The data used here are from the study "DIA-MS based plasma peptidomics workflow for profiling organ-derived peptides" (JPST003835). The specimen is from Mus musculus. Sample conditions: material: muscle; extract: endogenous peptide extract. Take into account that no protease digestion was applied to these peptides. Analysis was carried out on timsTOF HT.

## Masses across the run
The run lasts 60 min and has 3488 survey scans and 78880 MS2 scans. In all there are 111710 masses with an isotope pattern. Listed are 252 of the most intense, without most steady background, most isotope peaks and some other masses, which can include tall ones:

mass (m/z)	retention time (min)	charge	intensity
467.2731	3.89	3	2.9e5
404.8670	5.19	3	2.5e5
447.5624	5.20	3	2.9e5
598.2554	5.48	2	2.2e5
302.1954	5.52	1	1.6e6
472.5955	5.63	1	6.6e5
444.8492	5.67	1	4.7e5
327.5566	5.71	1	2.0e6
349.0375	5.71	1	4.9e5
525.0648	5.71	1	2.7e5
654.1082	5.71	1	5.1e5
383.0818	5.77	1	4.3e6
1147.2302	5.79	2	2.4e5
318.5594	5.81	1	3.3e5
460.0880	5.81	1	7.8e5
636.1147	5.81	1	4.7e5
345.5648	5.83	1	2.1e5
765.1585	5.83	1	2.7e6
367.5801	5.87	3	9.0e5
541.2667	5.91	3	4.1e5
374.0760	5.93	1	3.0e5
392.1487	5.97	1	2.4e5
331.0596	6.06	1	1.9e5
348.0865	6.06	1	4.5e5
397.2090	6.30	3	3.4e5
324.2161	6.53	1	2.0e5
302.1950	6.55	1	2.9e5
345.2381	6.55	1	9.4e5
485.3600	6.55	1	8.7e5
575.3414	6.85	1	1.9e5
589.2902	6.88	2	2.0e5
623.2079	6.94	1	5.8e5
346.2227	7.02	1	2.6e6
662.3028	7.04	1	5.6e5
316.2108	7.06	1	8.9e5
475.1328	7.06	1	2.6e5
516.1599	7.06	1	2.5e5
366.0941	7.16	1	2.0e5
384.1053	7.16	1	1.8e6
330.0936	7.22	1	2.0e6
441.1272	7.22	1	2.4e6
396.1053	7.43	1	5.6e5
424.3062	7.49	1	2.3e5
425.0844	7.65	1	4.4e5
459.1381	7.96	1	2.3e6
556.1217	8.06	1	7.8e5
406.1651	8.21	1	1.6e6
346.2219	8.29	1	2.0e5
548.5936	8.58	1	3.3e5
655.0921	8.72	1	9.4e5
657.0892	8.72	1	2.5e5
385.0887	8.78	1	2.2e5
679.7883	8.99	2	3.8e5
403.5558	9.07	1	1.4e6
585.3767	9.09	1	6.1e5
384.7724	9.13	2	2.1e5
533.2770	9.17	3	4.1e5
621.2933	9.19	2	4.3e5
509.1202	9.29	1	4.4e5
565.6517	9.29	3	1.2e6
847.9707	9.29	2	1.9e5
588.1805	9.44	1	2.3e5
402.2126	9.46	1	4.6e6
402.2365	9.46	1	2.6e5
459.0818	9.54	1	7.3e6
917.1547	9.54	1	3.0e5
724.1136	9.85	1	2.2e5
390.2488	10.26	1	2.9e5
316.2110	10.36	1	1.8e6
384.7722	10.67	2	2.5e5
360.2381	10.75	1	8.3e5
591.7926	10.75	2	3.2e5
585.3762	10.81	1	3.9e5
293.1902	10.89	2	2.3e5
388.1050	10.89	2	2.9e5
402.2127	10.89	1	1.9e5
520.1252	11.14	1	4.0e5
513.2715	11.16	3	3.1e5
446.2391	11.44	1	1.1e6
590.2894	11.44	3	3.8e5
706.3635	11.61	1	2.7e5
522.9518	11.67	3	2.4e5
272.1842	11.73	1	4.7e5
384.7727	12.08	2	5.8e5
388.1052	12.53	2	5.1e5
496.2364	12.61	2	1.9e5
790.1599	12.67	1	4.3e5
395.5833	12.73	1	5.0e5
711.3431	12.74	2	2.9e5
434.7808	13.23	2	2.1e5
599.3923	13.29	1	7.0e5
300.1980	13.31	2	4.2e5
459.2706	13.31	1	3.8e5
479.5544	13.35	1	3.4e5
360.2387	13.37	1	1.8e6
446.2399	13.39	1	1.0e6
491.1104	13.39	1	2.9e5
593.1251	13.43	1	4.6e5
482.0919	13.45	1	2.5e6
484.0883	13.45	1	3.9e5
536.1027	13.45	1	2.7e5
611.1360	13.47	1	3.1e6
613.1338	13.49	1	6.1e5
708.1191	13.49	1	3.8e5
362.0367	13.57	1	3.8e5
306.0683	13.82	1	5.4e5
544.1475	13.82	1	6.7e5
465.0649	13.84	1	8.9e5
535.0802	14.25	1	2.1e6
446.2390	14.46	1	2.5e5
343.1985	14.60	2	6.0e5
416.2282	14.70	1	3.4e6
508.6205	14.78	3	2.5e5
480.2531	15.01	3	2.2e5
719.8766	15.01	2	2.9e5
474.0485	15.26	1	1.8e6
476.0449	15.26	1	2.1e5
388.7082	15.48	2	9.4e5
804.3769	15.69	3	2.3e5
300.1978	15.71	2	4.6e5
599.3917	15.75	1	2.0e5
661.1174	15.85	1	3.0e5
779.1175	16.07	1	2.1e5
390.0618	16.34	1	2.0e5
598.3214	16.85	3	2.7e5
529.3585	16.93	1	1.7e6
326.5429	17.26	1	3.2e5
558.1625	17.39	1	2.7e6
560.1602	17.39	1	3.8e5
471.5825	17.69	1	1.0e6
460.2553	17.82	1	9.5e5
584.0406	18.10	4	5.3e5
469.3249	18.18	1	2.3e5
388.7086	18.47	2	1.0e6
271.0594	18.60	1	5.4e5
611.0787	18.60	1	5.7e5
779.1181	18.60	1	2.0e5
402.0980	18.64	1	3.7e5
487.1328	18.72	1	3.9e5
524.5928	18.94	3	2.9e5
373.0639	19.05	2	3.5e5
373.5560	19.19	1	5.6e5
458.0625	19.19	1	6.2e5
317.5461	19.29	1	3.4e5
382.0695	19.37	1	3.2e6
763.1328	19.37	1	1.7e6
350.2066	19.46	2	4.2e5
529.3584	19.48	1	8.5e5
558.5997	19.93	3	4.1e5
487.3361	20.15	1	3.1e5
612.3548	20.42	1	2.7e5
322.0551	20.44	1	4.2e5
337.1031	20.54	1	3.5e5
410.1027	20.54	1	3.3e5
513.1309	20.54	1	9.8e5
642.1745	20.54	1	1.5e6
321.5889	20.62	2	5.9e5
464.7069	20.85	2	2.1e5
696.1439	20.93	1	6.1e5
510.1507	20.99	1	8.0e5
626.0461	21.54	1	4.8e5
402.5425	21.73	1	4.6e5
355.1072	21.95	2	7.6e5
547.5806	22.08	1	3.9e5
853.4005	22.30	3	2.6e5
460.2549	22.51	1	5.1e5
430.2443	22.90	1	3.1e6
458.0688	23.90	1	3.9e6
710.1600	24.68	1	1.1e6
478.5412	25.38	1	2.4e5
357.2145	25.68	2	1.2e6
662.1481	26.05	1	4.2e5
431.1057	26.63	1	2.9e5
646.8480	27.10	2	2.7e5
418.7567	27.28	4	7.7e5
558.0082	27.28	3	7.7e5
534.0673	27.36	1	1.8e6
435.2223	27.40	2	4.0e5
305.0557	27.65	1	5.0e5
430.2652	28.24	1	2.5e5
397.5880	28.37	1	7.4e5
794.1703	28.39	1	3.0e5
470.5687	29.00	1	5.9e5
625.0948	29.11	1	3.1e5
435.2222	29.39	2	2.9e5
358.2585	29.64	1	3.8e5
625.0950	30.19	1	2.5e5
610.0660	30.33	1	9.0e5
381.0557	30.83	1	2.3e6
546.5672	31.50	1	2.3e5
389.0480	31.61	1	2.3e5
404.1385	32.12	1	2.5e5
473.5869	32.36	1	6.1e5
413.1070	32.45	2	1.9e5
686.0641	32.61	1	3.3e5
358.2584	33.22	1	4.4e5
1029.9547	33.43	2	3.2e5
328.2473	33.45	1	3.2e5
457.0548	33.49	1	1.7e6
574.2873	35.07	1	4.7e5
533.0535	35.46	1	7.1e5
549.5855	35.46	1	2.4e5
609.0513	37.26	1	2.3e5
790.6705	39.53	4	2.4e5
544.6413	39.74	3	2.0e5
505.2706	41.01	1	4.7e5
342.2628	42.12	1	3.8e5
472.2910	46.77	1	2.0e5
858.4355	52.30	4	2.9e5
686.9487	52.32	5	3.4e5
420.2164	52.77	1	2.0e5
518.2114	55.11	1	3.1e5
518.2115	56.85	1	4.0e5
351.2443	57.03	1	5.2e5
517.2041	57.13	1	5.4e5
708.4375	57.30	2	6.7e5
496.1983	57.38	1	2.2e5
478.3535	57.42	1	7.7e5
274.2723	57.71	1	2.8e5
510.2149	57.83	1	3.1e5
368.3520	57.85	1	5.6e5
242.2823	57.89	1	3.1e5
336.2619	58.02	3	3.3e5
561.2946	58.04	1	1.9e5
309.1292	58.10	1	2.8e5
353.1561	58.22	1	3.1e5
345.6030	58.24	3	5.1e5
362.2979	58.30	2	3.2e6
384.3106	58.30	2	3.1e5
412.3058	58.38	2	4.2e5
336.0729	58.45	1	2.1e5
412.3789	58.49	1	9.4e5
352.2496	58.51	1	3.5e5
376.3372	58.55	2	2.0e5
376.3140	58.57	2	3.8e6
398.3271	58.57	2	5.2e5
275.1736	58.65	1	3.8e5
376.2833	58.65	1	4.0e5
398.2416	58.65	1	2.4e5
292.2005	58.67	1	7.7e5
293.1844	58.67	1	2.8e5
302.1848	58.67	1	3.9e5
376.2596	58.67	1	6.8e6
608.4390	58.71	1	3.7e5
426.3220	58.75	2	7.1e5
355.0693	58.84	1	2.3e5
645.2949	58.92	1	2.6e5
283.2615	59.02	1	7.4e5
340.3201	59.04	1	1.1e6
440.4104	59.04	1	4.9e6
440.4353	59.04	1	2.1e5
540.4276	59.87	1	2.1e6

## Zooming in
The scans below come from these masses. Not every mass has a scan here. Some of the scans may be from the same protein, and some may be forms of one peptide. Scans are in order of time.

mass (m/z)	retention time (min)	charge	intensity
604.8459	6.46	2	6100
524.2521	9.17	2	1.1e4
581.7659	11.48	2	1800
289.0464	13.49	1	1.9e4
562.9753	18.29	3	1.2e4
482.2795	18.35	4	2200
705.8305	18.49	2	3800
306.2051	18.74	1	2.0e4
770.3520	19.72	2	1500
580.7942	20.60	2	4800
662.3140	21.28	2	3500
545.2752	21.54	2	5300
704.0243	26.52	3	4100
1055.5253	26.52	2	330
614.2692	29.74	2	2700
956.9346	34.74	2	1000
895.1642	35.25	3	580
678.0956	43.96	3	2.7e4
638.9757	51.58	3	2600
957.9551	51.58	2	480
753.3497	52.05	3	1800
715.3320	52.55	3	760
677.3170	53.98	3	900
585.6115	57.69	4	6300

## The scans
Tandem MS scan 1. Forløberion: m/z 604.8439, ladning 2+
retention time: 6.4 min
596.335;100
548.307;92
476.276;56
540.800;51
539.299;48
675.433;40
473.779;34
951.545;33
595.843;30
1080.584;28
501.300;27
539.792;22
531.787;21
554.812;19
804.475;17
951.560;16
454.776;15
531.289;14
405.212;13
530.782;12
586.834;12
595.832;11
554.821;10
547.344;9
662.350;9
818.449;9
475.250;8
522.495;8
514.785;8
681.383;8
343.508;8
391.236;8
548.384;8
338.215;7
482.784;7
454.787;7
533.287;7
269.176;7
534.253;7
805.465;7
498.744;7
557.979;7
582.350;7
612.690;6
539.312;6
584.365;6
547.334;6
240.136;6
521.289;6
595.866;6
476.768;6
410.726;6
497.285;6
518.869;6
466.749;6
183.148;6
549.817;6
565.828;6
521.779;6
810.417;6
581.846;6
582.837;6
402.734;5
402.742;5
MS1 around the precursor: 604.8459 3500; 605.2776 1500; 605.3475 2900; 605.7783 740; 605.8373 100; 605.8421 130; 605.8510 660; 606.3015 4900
Peptide: KEFEKRKML (99%)
Labelled peaks: 596.335 = prec-NH3++; 476.276 = y7++; 540.800 = y8++; 539.299 = b8++; 675.433 = y5+; 473.779 = b7++; 951.545 = y7+; 595.843 = prec-H2O++; 1080.584 = y8+; 531.787 = y8-H2O++; 804.475 = y6+; 405.212 = b3+; 530.782 = b8-NH3++; 662.350 = b5+; 818.449 = b6+; 391.236 = y3+; 338.215 = y5++; 534.253 = b4+; 547.334 = y4+; 240.136 = b2-H2O+; 402.742 = y6++

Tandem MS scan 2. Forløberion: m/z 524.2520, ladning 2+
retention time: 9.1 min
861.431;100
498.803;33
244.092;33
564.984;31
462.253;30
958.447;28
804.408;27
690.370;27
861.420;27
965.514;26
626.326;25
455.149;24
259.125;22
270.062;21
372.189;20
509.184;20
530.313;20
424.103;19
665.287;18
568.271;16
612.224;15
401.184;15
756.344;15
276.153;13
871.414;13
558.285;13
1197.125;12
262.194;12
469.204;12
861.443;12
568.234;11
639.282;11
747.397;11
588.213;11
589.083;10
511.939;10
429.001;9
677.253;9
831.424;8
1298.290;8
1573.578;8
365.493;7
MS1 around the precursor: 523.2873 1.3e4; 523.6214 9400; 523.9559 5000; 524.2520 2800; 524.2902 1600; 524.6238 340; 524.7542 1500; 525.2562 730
Peptide: ADGGGDISVKE (99%)
Labelled peaks: 861.431 = y9+; 244.092 = b3+; 462.253 = y4+; 958.447 = y10-H2O+; 804.408 = y8+; 690.370 = y6+; 455.149 = b6-H2O+; 259.125 = y2-NH3+; 276.153 = y2+; 568.234 = b7-H2O+; 747.397 = y7+

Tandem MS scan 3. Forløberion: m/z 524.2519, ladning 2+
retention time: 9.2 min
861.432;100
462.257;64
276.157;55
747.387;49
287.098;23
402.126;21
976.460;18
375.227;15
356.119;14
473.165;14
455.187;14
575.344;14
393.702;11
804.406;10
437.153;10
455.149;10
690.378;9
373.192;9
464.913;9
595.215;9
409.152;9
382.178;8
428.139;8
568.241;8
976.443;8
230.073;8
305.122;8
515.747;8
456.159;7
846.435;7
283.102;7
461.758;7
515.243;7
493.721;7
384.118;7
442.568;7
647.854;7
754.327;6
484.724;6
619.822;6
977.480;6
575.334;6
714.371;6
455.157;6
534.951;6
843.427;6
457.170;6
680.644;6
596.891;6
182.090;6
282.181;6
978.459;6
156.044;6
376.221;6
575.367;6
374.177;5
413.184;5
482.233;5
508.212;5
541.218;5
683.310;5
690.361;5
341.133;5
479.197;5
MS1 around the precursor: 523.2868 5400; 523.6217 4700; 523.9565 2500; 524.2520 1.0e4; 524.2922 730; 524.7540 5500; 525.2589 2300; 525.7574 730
Same precursor as scan 2 and at about the same time. Recurring here: that scan's y2+, y4+, y6+, y7+, y8+ and y9+.
Peptide: ADGGGDISVKE (99%)
Labelled peaks: 861.432 = y9+; 462.257 = y4+; 276.157 = y2+; 747.387 = y7+; 287.098 = internal DGGG; 976.460 = y10+; 375.227 = y3+; 473.165 = b6+; 575.344 = y5+; 393.702 = y8-H2O++; 804.406 = y8+; 455.149 = b6-H2O+; 568.241 = b7-H2O+; 515.747 = prec-NH3++; 283.102 = b4-H2O+; 515.243 = prec-H2O++; 754.327 = b9-H2O+; 843.427 = y9-H2O+; 690.361 = y6+

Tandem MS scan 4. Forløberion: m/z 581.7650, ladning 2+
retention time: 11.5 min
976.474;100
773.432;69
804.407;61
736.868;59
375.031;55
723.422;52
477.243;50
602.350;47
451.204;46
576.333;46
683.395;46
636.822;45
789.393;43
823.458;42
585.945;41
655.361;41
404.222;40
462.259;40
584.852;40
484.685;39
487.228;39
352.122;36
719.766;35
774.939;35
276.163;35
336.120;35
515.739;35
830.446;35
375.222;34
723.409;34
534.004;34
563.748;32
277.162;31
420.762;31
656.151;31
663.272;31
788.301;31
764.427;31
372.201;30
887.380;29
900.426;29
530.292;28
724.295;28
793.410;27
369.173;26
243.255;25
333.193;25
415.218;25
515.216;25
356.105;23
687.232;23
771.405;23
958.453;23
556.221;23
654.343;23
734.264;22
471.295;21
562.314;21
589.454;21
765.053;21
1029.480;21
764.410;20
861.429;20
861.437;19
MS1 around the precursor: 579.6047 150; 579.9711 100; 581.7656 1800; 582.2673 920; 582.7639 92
Relative to scan 2, the neutral mass is about 115.03 Da heavier. Recurring here: scan 2's y4+, y8+ and y9+.
Peptide: DADGGGDISVKE (99%)
Labelled peaks: 976.474 = y10+; 804.407 = y8+; 462.259 = y4+; 515.739 = y11-NH3++; 375.222 = y3+; 788.301 = b9+; 887.380 = b10+; 958.453 = y10-H2O+; 1029.480 = y11-H2O+; 861.429 = y9+

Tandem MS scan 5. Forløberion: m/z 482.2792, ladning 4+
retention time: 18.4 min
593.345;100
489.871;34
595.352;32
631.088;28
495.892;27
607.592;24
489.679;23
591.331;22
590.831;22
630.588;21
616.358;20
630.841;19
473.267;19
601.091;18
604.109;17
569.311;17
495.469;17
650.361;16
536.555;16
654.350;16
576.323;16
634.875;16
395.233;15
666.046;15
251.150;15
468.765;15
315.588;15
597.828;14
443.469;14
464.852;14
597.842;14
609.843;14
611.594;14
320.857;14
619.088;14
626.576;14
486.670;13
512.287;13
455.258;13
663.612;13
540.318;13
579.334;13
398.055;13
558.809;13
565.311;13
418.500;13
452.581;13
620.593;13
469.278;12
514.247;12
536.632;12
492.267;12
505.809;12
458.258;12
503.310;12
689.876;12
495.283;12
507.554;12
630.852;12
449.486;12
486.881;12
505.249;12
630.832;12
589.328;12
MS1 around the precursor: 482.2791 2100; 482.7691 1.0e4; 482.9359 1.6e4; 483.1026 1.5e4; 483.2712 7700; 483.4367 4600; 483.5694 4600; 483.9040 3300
Peptide: PDKKIYHLCIVNLVIGT (35%)
Labelled peaks: 591.331 = y11++; 616.358 = y6+; 597.828 = b10-NH3++; 469.278 = b4+

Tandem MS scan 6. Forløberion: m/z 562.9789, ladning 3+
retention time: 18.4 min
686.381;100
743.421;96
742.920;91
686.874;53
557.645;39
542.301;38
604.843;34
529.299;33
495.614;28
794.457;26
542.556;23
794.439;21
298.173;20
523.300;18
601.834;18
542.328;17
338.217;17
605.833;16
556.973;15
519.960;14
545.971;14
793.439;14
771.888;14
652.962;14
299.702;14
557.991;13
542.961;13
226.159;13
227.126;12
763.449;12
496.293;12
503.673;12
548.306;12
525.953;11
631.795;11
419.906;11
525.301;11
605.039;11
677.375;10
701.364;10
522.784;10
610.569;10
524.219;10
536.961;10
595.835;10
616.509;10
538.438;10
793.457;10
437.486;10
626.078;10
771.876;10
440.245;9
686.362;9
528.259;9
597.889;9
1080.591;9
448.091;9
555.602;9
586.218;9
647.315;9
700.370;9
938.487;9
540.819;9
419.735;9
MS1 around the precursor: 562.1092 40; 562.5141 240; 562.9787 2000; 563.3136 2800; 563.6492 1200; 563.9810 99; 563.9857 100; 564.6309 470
Peptide: TTIYKEFEKRKML (99%)
Labelled peaks: 686.381 = y10++; 743.421 = y11++ 13C; 742.920 = y11++; 604.843 = y9++; 529.299 = y12+++; 495.614 = y11+++; 298.173 = b3-H2O+; 338.217 = y5++; 556.973 = prec-H2O+++; 793.439 = y12++; 677.375 = y10-H2O++; 595.835 = y9-H2O++; 1080.591 = y8+

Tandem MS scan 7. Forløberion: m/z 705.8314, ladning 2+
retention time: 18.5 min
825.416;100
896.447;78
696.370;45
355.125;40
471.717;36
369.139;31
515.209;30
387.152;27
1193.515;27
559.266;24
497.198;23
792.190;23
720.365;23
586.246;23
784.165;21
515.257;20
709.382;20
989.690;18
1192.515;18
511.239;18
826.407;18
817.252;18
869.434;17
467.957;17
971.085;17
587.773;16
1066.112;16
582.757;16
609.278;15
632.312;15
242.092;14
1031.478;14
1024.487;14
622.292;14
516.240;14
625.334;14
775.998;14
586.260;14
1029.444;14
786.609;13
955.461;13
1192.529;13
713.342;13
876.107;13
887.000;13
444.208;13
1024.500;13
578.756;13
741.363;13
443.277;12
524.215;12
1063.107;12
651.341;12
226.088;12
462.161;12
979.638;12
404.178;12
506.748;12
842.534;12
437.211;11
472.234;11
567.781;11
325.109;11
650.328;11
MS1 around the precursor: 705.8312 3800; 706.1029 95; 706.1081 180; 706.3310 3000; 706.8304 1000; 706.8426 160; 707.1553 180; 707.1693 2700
Peptide: (ac)-TDQQAEARSYLS (99%)
Labelled peaks: 825.416 = y7+; 896.447 = y8+; 696.370 = y6+; 471.717 = b8++; 369.139 = b3-H2O+; 515.209 = b4+; 387.152 = b3+; 497.198 = b4-H2O+; 586.246 = b5+; 625.334 = y5+; 1029.444 = b9+; 1192.529 = b10+; 1024.500 = y9+; 567.781 = y10-H2O++

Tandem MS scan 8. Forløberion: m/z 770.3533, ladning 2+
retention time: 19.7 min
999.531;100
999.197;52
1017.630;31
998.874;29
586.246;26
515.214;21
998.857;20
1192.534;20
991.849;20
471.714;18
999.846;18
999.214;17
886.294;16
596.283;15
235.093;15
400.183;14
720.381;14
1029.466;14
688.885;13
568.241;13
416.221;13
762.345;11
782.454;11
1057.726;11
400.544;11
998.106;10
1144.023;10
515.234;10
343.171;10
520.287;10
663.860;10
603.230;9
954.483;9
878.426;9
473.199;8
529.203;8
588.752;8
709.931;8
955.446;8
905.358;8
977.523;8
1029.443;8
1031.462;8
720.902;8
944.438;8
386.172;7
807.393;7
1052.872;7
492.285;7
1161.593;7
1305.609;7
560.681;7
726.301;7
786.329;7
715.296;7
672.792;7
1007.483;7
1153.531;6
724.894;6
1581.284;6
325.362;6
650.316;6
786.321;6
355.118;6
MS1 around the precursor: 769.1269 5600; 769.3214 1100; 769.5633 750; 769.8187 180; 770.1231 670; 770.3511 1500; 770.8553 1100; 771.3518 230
Relative to scan 7, this peptide measures about 129.04 Da heavier. The peaks in common include scan 7's b4+, b5+, b8++, b9+ and b10+. Moved by the same mass: that scan's y9+ to 1153.531 (y10+ here).
Peptide: (ac)-TDQQAEARSYLSE (99%)
Labelled peaks: 586.246 = b5+; 515.214 = b4+; 1192.534 = b10+; 471.714 = b8++; 235.093 = y2+; 400.183 = internal QAEA; 1029.466 = b9+; 568.241 = b5-H2O+; 515.234 = b9++; 520.287 = internal RSYL; 807.393 = y7-H2O+; 1305.609 = b11+; 786.329 = b7+; 715.296 = b6+; 1007.483 = y9-H2O+; 1153.531 = y10+

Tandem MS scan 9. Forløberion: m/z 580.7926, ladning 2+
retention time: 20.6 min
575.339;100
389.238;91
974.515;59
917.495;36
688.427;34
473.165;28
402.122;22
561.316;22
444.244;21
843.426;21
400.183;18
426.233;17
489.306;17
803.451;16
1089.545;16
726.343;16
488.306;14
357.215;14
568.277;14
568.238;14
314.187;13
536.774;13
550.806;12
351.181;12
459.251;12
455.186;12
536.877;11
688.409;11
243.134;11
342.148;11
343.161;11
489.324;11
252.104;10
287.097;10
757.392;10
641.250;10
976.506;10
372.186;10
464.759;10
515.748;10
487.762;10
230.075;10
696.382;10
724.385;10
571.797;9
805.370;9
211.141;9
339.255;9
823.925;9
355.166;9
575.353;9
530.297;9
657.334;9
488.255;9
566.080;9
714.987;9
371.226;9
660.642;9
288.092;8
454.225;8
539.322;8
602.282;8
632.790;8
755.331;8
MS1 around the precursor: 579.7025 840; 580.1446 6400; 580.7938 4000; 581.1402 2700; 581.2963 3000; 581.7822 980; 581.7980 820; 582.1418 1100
Against scan 2, this peptide measures about 113.08 Da heavier. Shifted by that mass: scan 2's y2+ to 389.238 (y3+ here), y4+ to 575.339 (y5+ here), y6+ to 803.451 (y7+ here), y8+ to 917.495 (y9+ here), y9+ to 974.515 (y10+ here).
Peptide: ADGGGDISVKEL (99%)
Labelled peaks: 575.339 = y5+; 389.238 = y3+; 974.515 = y10+; 917.495 = y9+; 688.427 = y6+; 473.165 = b6+; 444.244 = internal SVKE; 803.451 = y7+; 1089.545 = y11+; 488.306 = y4+; 357.215 = internal VKE; 568.238 = b7-H2O+; 459.251 = y9++; 243.134 = y2-H2O+; 343.161 = internal GGDI; 287.097 = internal DGGG; 487.762 = y10++; 571.797 = prec-H2O++; 371.226 = y3-H2O+

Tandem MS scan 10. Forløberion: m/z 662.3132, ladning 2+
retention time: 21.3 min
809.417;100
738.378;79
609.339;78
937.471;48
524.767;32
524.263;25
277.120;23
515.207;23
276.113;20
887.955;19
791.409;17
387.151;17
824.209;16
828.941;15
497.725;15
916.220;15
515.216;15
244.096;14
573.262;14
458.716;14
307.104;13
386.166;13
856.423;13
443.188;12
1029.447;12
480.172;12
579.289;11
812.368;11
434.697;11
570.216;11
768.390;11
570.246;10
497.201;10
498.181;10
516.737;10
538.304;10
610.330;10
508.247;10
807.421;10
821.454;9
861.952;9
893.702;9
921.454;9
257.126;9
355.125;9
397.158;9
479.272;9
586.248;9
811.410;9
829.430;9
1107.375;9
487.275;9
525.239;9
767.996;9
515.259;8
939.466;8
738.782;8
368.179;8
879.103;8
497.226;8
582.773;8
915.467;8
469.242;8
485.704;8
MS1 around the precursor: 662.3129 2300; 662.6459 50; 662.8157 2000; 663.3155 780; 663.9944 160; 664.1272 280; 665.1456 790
Compared with scan 7, the neutral mass is about 87.04 Da lighter. Shared peaks include that scan's b3+, b4+, b5+ and b9+. Shifted by that mass: that scan's y5+ to 538.304 (y4+ here), y6+ to 609.339 (y5+ here), y7+ to 738.378 (y6+ here), y8+ to 809.417 (y7+ here), y9+ to 937.471 (y8+ here).
Peptide: (ac)-TDQQAEARSYL (99%)
Labelled peaks: 809.417 = y7+; 738.378 = y6+; 609.339 = y5+; 937.471 = y8+; 524.767 = y9-H2O++ 13C; 524.263 = y9-H2O++; 515.207 = b4+; 791.409 = y7-H2O+; 387.151 = b3+; 443.188 = internal DQQA; 1029.447 = b9+; 497.201 = b4-H2O+; 498.181 = b4-NH3+; 538.304 = y4+; 257.126 = internal QQ; 586.248 = b5+; 469.242 = y8++

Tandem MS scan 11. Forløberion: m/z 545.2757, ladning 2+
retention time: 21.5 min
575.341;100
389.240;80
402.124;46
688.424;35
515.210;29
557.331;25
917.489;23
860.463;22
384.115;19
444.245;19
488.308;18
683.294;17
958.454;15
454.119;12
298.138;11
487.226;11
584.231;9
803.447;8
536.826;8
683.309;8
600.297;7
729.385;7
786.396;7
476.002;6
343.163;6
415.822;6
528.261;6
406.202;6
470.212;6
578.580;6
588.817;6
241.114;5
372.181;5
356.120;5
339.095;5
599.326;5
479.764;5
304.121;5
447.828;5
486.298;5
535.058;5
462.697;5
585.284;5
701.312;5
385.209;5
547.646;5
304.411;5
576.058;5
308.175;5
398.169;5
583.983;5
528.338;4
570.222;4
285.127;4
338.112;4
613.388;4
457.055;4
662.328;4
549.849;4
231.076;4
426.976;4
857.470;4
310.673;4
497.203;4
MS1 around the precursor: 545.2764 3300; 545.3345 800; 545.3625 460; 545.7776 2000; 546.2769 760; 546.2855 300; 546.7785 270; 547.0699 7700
Compared with scan 9, this peptide measures about 71.03 Da lighter. The peaks in common include scan 9's y3+, y4+, y5+, y6+, y7+ and y9+. Moved by the same mass: scan 9's b6+ to 402.124 (b5+ here).
Peptide: DGGGDISVKEL (99%)
Labelled peaks: 575.341 = y5+; 389.240 = y3+; 402.124 = b5+; 688.424 = y6+; 515.210 = b6+; 557.331 = y5-H2O+; 917.489 = y9+; 860.463 = y8+; 384.115 = b5-H2O+; 444.245 = internal SVKE; 488.308 = y4+; 683.294 = b8-H2O+; 958.454 = b10+; 584.231 = b7-H2O+; 803.447 = y7+; 343.163 = internal GGDI; 406.202 = b9-H2O++; 701.312 = b8+; 497.203 = b6-H2O+

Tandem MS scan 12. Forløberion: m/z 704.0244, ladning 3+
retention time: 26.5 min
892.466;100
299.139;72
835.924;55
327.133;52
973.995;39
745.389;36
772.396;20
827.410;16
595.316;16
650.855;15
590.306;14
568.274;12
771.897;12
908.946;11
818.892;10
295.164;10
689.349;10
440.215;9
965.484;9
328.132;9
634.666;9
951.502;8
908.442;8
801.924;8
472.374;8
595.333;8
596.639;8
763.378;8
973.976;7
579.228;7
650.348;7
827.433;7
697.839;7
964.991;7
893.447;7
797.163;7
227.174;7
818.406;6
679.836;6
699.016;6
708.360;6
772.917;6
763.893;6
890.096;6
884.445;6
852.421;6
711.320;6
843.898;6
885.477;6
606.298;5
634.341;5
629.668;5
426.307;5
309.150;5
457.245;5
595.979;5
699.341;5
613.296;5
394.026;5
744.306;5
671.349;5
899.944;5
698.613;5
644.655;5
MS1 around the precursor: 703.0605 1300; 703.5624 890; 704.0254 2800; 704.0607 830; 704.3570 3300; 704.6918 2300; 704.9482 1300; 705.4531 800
Peptide: YYIQQDTKGDYQKALLY (90%)
Labelled peaks: 892.466 = y15++; 299.139 = a2+; 835.924 = y14++; 327.133 = b2+; 973.995 = y16++; 772.396 = y13++ 13C; 827.410 = y14-NH3++; 568.274 = b4+; 771.897 = y13++; 908.946 = b15++ 13C; 295.164 = y2+; 440.215 = b3+; 965.484 = y16-NH3++; 908.442 = b15++; 763.378 = y13-NH3++; 650.348 = y11++; 964.991 = b16++; 227.174 = internal LL; 426.307 = internal KALL; 699.341 = y12-NH3++; 899.944 = b15-NH3++

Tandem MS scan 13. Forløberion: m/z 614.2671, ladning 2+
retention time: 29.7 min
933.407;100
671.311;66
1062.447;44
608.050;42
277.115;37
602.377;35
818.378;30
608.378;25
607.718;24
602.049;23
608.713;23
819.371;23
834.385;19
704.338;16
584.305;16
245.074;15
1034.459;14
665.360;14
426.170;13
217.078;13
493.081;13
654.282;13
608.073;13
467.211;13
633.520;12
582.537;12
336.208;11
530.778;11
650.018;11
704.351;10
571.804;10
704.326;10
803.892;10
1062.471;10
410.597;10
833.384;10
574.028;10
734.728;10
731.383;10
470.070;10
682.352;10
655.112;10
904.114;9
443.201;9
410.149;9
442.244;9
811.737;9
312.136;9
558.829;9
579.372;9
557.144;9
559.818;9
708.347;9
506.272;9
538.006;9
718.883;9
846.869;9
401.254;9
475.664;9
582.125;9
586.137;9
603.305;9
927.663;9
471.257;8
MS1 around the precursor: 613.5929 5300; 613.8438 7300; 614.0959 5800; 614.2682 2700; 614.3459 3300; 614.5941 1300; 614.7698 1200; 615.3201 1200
Peptide: NDGRIDFDEF (99%)
Labelled peaks: 933.407 = b8+; 671.311 = b6+; 1062.447 = b9+; 277.115 = y2-H2O+; 818.378 = b7+; 1034.459 = a9+; 426.170 = b4-NH3+; 654.282 = b6-NH3+; 467.211 = b8++; 443.201 = b4+; 442.244 = internal DGRI

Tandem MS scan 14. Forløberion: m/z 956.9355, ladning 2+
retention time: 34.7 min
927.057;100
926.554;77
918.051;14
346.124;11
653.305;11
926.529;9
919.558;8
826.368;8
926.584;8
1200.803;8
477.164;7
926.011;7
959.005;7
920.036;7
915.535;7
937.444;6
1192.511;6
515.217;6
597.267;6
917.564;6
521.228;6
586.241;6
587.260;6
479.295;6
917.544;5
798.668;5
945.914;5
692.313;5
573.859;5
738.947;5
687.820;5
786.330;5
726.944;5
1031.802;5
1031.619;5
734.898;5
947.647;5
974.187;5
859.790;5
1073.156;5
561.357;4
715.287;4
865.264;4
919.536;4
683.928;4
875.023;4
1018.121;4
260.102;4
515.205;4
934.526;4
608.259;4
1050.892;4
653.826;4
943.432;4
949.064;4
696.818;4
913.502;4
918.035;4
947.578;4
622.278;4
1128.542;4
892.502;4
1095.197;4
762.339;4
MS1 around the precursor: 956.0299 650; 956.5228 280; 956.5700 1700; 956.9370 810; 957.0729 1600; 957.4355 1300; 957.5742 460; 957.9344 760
Against scan 8, this peptide measures about 373.16 Da heavier. The peaks in common include that scan's b4+, b5+, b6+, b7+ and b10+. Shifted by that mass: that scan's y2+ to 608.259 (y5+ here).
Peptide: (ac)-TDQQAEARSYLSEEMI (90%)
Labelled peaks: 653.305 = b11++; 1192.511 = b10+; 521.228 = y4+; 586.241 = b5+; 687.820 = b12-H2O++; 786.330 = b7+; 715.287 = b6+; 515.205 = b4+; 608.259 = y5+; 696.818 = b12++

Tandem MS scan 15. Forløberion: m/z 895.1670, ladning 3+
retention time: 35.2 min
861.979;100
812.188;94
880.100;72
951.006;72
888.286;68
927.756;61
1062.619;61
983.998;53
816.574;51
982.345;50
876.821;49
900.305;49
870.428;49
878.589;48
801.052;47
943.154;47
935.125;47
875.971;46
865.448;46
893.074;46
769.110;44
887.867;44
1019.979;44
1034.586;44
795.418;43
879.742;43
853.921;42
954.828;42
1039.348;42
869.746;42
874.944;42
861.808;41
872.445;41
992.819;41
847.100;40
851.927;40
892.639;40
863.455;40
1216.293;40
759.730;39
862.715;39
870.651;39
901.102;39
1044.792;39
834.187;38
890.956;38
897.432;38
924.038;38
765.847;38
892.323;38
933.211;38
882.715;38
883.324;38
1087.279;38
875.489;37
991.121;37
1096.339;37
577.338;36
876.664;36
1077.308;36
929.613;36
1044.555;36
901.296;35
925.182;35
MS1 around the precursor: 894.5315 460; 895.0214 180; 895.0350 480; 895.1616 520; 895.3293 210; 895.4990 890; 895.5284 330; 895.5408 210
Peptide: unknown

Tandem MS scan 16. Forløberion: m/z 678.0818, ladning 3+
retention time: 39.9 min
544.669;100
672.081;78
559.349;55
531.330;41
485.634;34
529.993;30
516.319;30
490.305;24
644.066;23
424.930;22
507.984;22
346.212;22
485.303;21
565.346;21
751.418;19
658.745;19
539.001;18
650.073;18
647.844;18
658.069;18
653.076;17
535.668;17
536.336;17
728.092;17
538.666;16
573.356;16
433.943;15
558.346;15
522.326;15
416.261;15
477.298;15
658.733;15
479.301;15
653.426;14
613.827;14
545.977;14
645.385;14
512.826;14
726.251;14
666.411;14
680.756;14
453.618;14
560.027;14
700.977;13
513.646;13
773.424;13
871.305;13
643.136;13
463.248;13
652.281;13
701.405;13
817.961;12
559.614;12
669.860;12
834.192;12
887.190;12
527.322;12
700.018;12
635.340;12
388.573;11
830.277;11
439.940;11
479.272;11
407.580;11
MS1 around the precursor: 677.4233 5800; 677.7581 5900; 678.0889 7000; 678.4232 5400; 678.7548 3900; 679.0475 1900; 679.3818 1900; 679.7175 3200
Peptide: no reliable match

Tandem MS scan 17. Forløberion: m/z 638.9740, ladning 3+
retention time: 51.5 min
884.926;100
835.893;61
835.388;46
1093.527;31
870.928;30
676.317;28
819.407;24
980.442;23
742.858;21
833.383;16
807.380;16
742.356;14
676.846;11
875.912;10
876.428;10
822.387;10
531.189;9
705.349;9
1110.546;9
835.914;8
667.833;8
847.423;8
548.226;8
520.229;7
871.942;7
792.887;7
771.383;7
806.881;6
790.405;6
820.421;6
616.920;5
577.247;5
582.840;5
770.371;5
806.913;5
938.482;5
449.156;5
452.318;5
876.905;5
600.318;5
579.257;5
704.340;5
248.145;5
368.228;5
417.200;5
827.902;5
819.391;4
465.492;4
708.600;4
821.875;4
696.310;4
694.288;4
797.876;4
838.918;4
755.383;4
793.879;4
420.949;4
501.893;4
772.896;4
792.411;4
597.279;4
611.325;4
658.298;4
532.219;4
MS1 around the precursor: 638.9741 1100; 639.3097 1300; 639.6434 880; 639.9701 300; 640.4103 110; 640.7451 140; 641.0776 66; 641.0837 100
Peptide: GRIDFDEFLKMMEGVQ (99%)
Labelled peaks: 884.926 = b15++; 835.893 = b14++ 13C; 835.388 = b14++; 1093.527 = b9+; 980.442 = b8+; 742.858 = b12++ 13C; 833.383 = b7+; 742.356 = b12++; 676.846 = b11++; 875.912 = b15-H2O++; 822.387 = y7+; 667.833 = b11-H2O++; 520.229 = internal KMME; 806.881 = b13++; 449.156 = internal MMEG; 704.340 = b6+; 417.200 = b7++; 694.288 = y6+; 797.876 = b13-H2O++; 597.279 = y10-H2O++; 611.325 = b10++

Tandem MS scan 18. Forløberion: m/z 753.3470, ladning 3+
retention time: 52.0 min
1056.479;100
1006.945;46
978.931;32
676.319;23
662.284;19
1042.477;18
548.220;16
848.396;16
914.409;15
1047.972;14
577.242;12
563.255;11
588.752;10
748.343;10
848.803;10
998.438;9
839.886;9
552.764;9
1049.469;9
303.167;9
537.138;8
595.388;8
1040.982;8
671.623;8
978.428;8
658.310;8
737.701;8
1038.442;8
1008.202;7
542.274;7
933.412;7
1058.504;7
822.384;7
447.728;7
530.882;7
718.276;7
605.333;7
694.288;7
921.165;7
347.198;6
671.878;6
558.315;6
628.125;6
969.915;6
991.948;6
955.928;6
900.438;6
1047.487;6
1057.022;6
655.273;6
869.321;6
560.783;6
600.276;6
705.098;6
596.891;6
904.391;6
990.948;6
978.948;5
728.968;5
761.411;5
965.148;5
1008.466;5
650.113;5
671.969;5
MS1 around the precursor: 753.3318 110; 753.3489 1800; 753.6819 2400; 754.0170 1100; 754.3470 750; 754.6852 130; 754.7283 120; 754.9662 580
Against scan 17, the neutral mass is about 343.12 Da heavier. Shared peaks include that scan's y6+ and y7+. Shifted by that mass, divided by the ion's charge: scan 17's b7++ to 588.752 (b10++ here), b11++ to 848.396 (b14++ here), b13++ to 978.428 (b16++ here), b14++ to 1006.945 (b17++ here), b15++ to 1056.479 (b18++ here).
Peptide: NNDGRIDFDEFLKMMEGVQ (90%)
Labelled peaks: 1056.479 = b18++; 1006.945 = b17++; 662.284 = b11++; 848.396 = b14++; 914.409 = b8-H2O+; 1047.972 = b18-NH3++; 563.255 = y5+; 588.752 = b10++; 998.438 = b17-NH3++; 839.886 = b14-NH3++; 303.167 = y3+; 978.428 = b16++; 822.384 = y7+; 694.288 = y6+; 969.915 = b16-NH3++; 1047.487 = b18-H2O++

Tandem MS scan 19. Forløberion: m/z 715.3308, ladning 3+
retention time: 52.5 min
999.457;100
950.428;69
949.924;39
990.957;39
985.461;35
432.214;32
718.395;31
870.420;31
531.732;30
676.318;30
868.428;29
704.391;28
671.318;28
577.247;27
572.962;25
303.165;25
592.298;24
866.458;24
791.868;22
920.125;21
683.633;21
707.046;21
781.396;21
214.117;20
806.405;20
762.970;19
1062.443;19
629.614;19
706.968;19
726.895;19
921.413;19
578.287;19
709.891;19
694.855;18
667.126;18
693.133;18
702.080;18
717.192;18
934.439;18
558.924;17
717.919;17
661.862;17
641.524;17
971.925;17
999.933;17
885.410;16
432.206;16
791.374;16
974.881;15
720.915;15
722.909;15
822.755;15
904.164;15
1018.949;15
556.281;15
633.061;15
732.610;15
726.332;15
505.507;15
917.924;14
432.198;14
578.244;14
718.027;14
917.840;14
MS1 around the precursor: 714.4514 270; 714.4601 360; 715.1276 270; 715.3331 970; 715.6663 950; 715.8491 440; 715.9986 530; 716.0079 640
Relative to scan 18, the neutral mass is about 114.05 Da lighter. The peaks in common include that scan's y3+. Shifted by that mass, divided by the ion's charge: that scan's b10++ to 531.732 (b9++ here), b14++ to 791.374 (b13++ here), b16++ to 921.413 (b15++ here), b17++ to 949.924 (b16++ here), b18++ to 999.457 (b17++ here).
Peptide: NDGRIDFDEFLKMMEGVQ (90%)
Labelled peaks: 999.457 = b17++; 950.428 = b16++ 13C; 949.924 = b16++; 990.957 = b17-NH3++; 531.732 = b9++; 671.318 = b6+; 303.165 = y3+; 1062.443 = b9+; 921.413 = b15++; 432.206 = y4+; 791.374 = b13++; 556.281 = b5+

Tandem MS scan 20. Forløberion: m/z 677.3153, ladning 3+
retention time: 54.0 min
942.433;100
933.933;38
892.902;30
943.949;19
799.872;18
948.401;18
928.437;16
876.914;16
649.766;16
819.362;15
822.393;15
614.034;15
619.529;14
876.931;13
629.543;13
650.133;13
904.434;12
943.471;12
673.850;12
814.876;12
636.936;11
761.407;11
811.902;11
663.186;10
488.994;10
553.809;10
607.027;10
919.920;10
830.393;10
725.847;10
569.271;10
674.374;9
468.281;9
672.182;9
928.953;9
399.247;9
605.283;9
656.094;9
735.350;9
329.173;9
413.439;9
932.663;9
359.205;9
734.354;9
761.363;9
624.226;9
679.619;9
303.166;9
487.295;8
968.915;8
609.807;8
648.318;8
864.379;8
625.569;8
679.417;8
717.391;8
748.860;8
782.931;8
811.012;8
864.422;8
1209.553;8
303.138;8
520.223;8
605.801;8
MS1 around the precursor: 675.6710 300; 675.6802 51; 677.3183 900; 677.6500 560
Relative to scan 19, the neutral mass is about 114.05 Da lighter. Shared peaks include that scan's y3+. Shifted by that mass, divided by the ion's charge: that scan's b9+ to 948.401 (b8+ here), b13++ to 734.354 (b12++ here), b15++ to 864.379 (b14++ here), b16++ to 892.902 (b15++ here), b17++ to 942.433 (b16++ here).
Peptide: DGRIDFDEFLKMMEGVQ (99%)
Labelled peaks: 942.433 = b16++; 933.933 = b16-NH3++; 892.902 = b15++; 799.872 = b13++; 948.401 = b8+; 819.362 = b7+; 822.393 = y7+; 725.847 = b12-NH3++; 734.354 = b12++; 303.166 = y3+; 864.379 = b14++; 520.223 = internal KMME

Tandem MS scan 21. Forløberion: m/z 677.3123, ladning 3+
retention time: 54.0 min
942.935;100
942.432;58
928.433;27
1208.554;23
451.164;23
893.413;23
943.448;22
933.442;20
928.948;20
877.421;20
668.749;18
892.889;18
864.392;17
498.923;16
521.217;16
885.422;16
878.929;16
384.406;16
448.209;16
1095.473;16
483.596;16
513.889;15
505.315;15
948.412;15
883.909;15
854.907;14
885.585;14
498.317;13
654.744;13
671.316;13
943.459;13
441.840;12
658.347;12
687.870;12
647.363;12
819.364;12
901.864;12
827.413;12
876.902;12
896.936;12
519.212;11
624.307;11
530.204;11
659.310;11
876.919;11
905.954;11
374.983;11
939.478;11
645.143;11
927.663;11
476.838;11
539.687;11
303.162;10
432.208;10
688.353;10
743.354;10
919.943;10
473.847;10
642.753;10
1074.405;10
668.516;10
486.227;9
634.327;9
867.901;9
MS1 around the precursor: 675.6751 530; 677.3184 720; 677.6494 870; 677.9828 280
The same precursor as scan 20 and at about the same time. Shared peaks include scan 20's b7+, b8+, b14++, b15++, b16++ and y3+.
Peptide: DGRIDFDEFLKMMEGVQ (90%)
Labelled peaks: 942.935 = b16++ 13C; 942.432 = b16++; 1208.554 = b10+; 933.442 = b16-H2O++; 892.889 = b15++; 864.392 = b14++; 1095.473 = b9+; 948.412 = b8+; 883.909 = b15-H2O++; 671.316 = prec-H2O+++; 819.364 = b7+; 303.162 = y3+; 432.208 = y4+

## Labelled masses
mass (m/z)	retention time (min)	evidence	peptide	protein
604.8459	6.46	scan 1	KEFEKRKML	Suclg1
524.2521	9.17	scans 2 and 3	ADGGGDISVKE	Tnnc2
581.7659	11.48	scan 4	DADGGGDISVKE	Tnnc2
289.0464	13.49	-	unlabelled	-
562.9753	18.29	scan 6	TTIYKEFEKRKML	Suclg1
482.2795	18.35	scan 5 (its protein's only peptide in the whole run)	PDKKIYHLCIVNLVIGT (only a guess)	Ift70b (or a close relative), if the peptide is right (rests on one peptide)
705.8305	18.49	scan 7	(ac)-TDQQAEARSYLS	Tnnc2
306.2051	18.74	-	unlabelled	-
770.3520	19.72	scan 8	(ac)-TDQQAEARSYLSE	Tnnc2
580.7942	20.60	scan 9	ADGGGDISVKEL	Tnnc2
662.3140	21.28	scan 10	(ac)-TDQQAEARSYL	Tnnc2
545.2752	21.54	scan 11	DGGGDISVKEL	Tnnc2
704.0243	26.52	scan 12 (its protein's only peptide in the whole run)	YYIQQDTKGDYQKALLY	Anxa2 (rests on one peptide)
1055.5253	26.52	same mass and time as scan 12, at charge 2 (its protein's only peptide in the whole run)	YYIQQDTKGDYQKALLY	Anxa2 (rests on one peptide)
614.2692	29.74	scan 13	NDGRIDFDEF	Tnnc2
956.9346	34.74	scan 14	(ac)-TDQQAEARSYLSEEMI	Tnnc2
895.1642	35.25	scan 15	unlabelled	-
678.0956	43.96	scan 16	unlabelled	-
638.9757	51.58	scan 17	GRIDFDEFLKMMEGVQ	Tnnc2
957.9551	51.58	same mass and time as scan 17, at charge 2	GRIDFDEFLKMMEGVQ	Tnnc2
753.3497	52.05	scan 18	NNDGRIDFDEFLKMMEGVQ	Tnnc2
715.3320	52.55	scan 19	NDGRIDFDEFLKMMEGVQ	Tnnc2
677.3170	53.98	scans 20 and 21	DGRIDFDEFLKMMEGVQ	Tnnc2
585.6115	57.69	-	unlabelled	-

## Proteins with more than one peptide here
- Scans 1 and 6: 2 peptides of Succinate--CoA ligase [ADP/GDP-forming] subunit alpha, mitochondrial (Suclg1, Q9WUM5). These scans cover residues 334-346 of its 346 residues.
- Scans 2, 3, 4, 7, 8, 9, 10, 11, 13, 14, 17, 18, 19, 20 and 21: 13 peptides of Troponin C, skeletal muscle (Tnnc2, P20801). These scans cover residues 2-17, 28-40 and 142-160 of its 160 residues.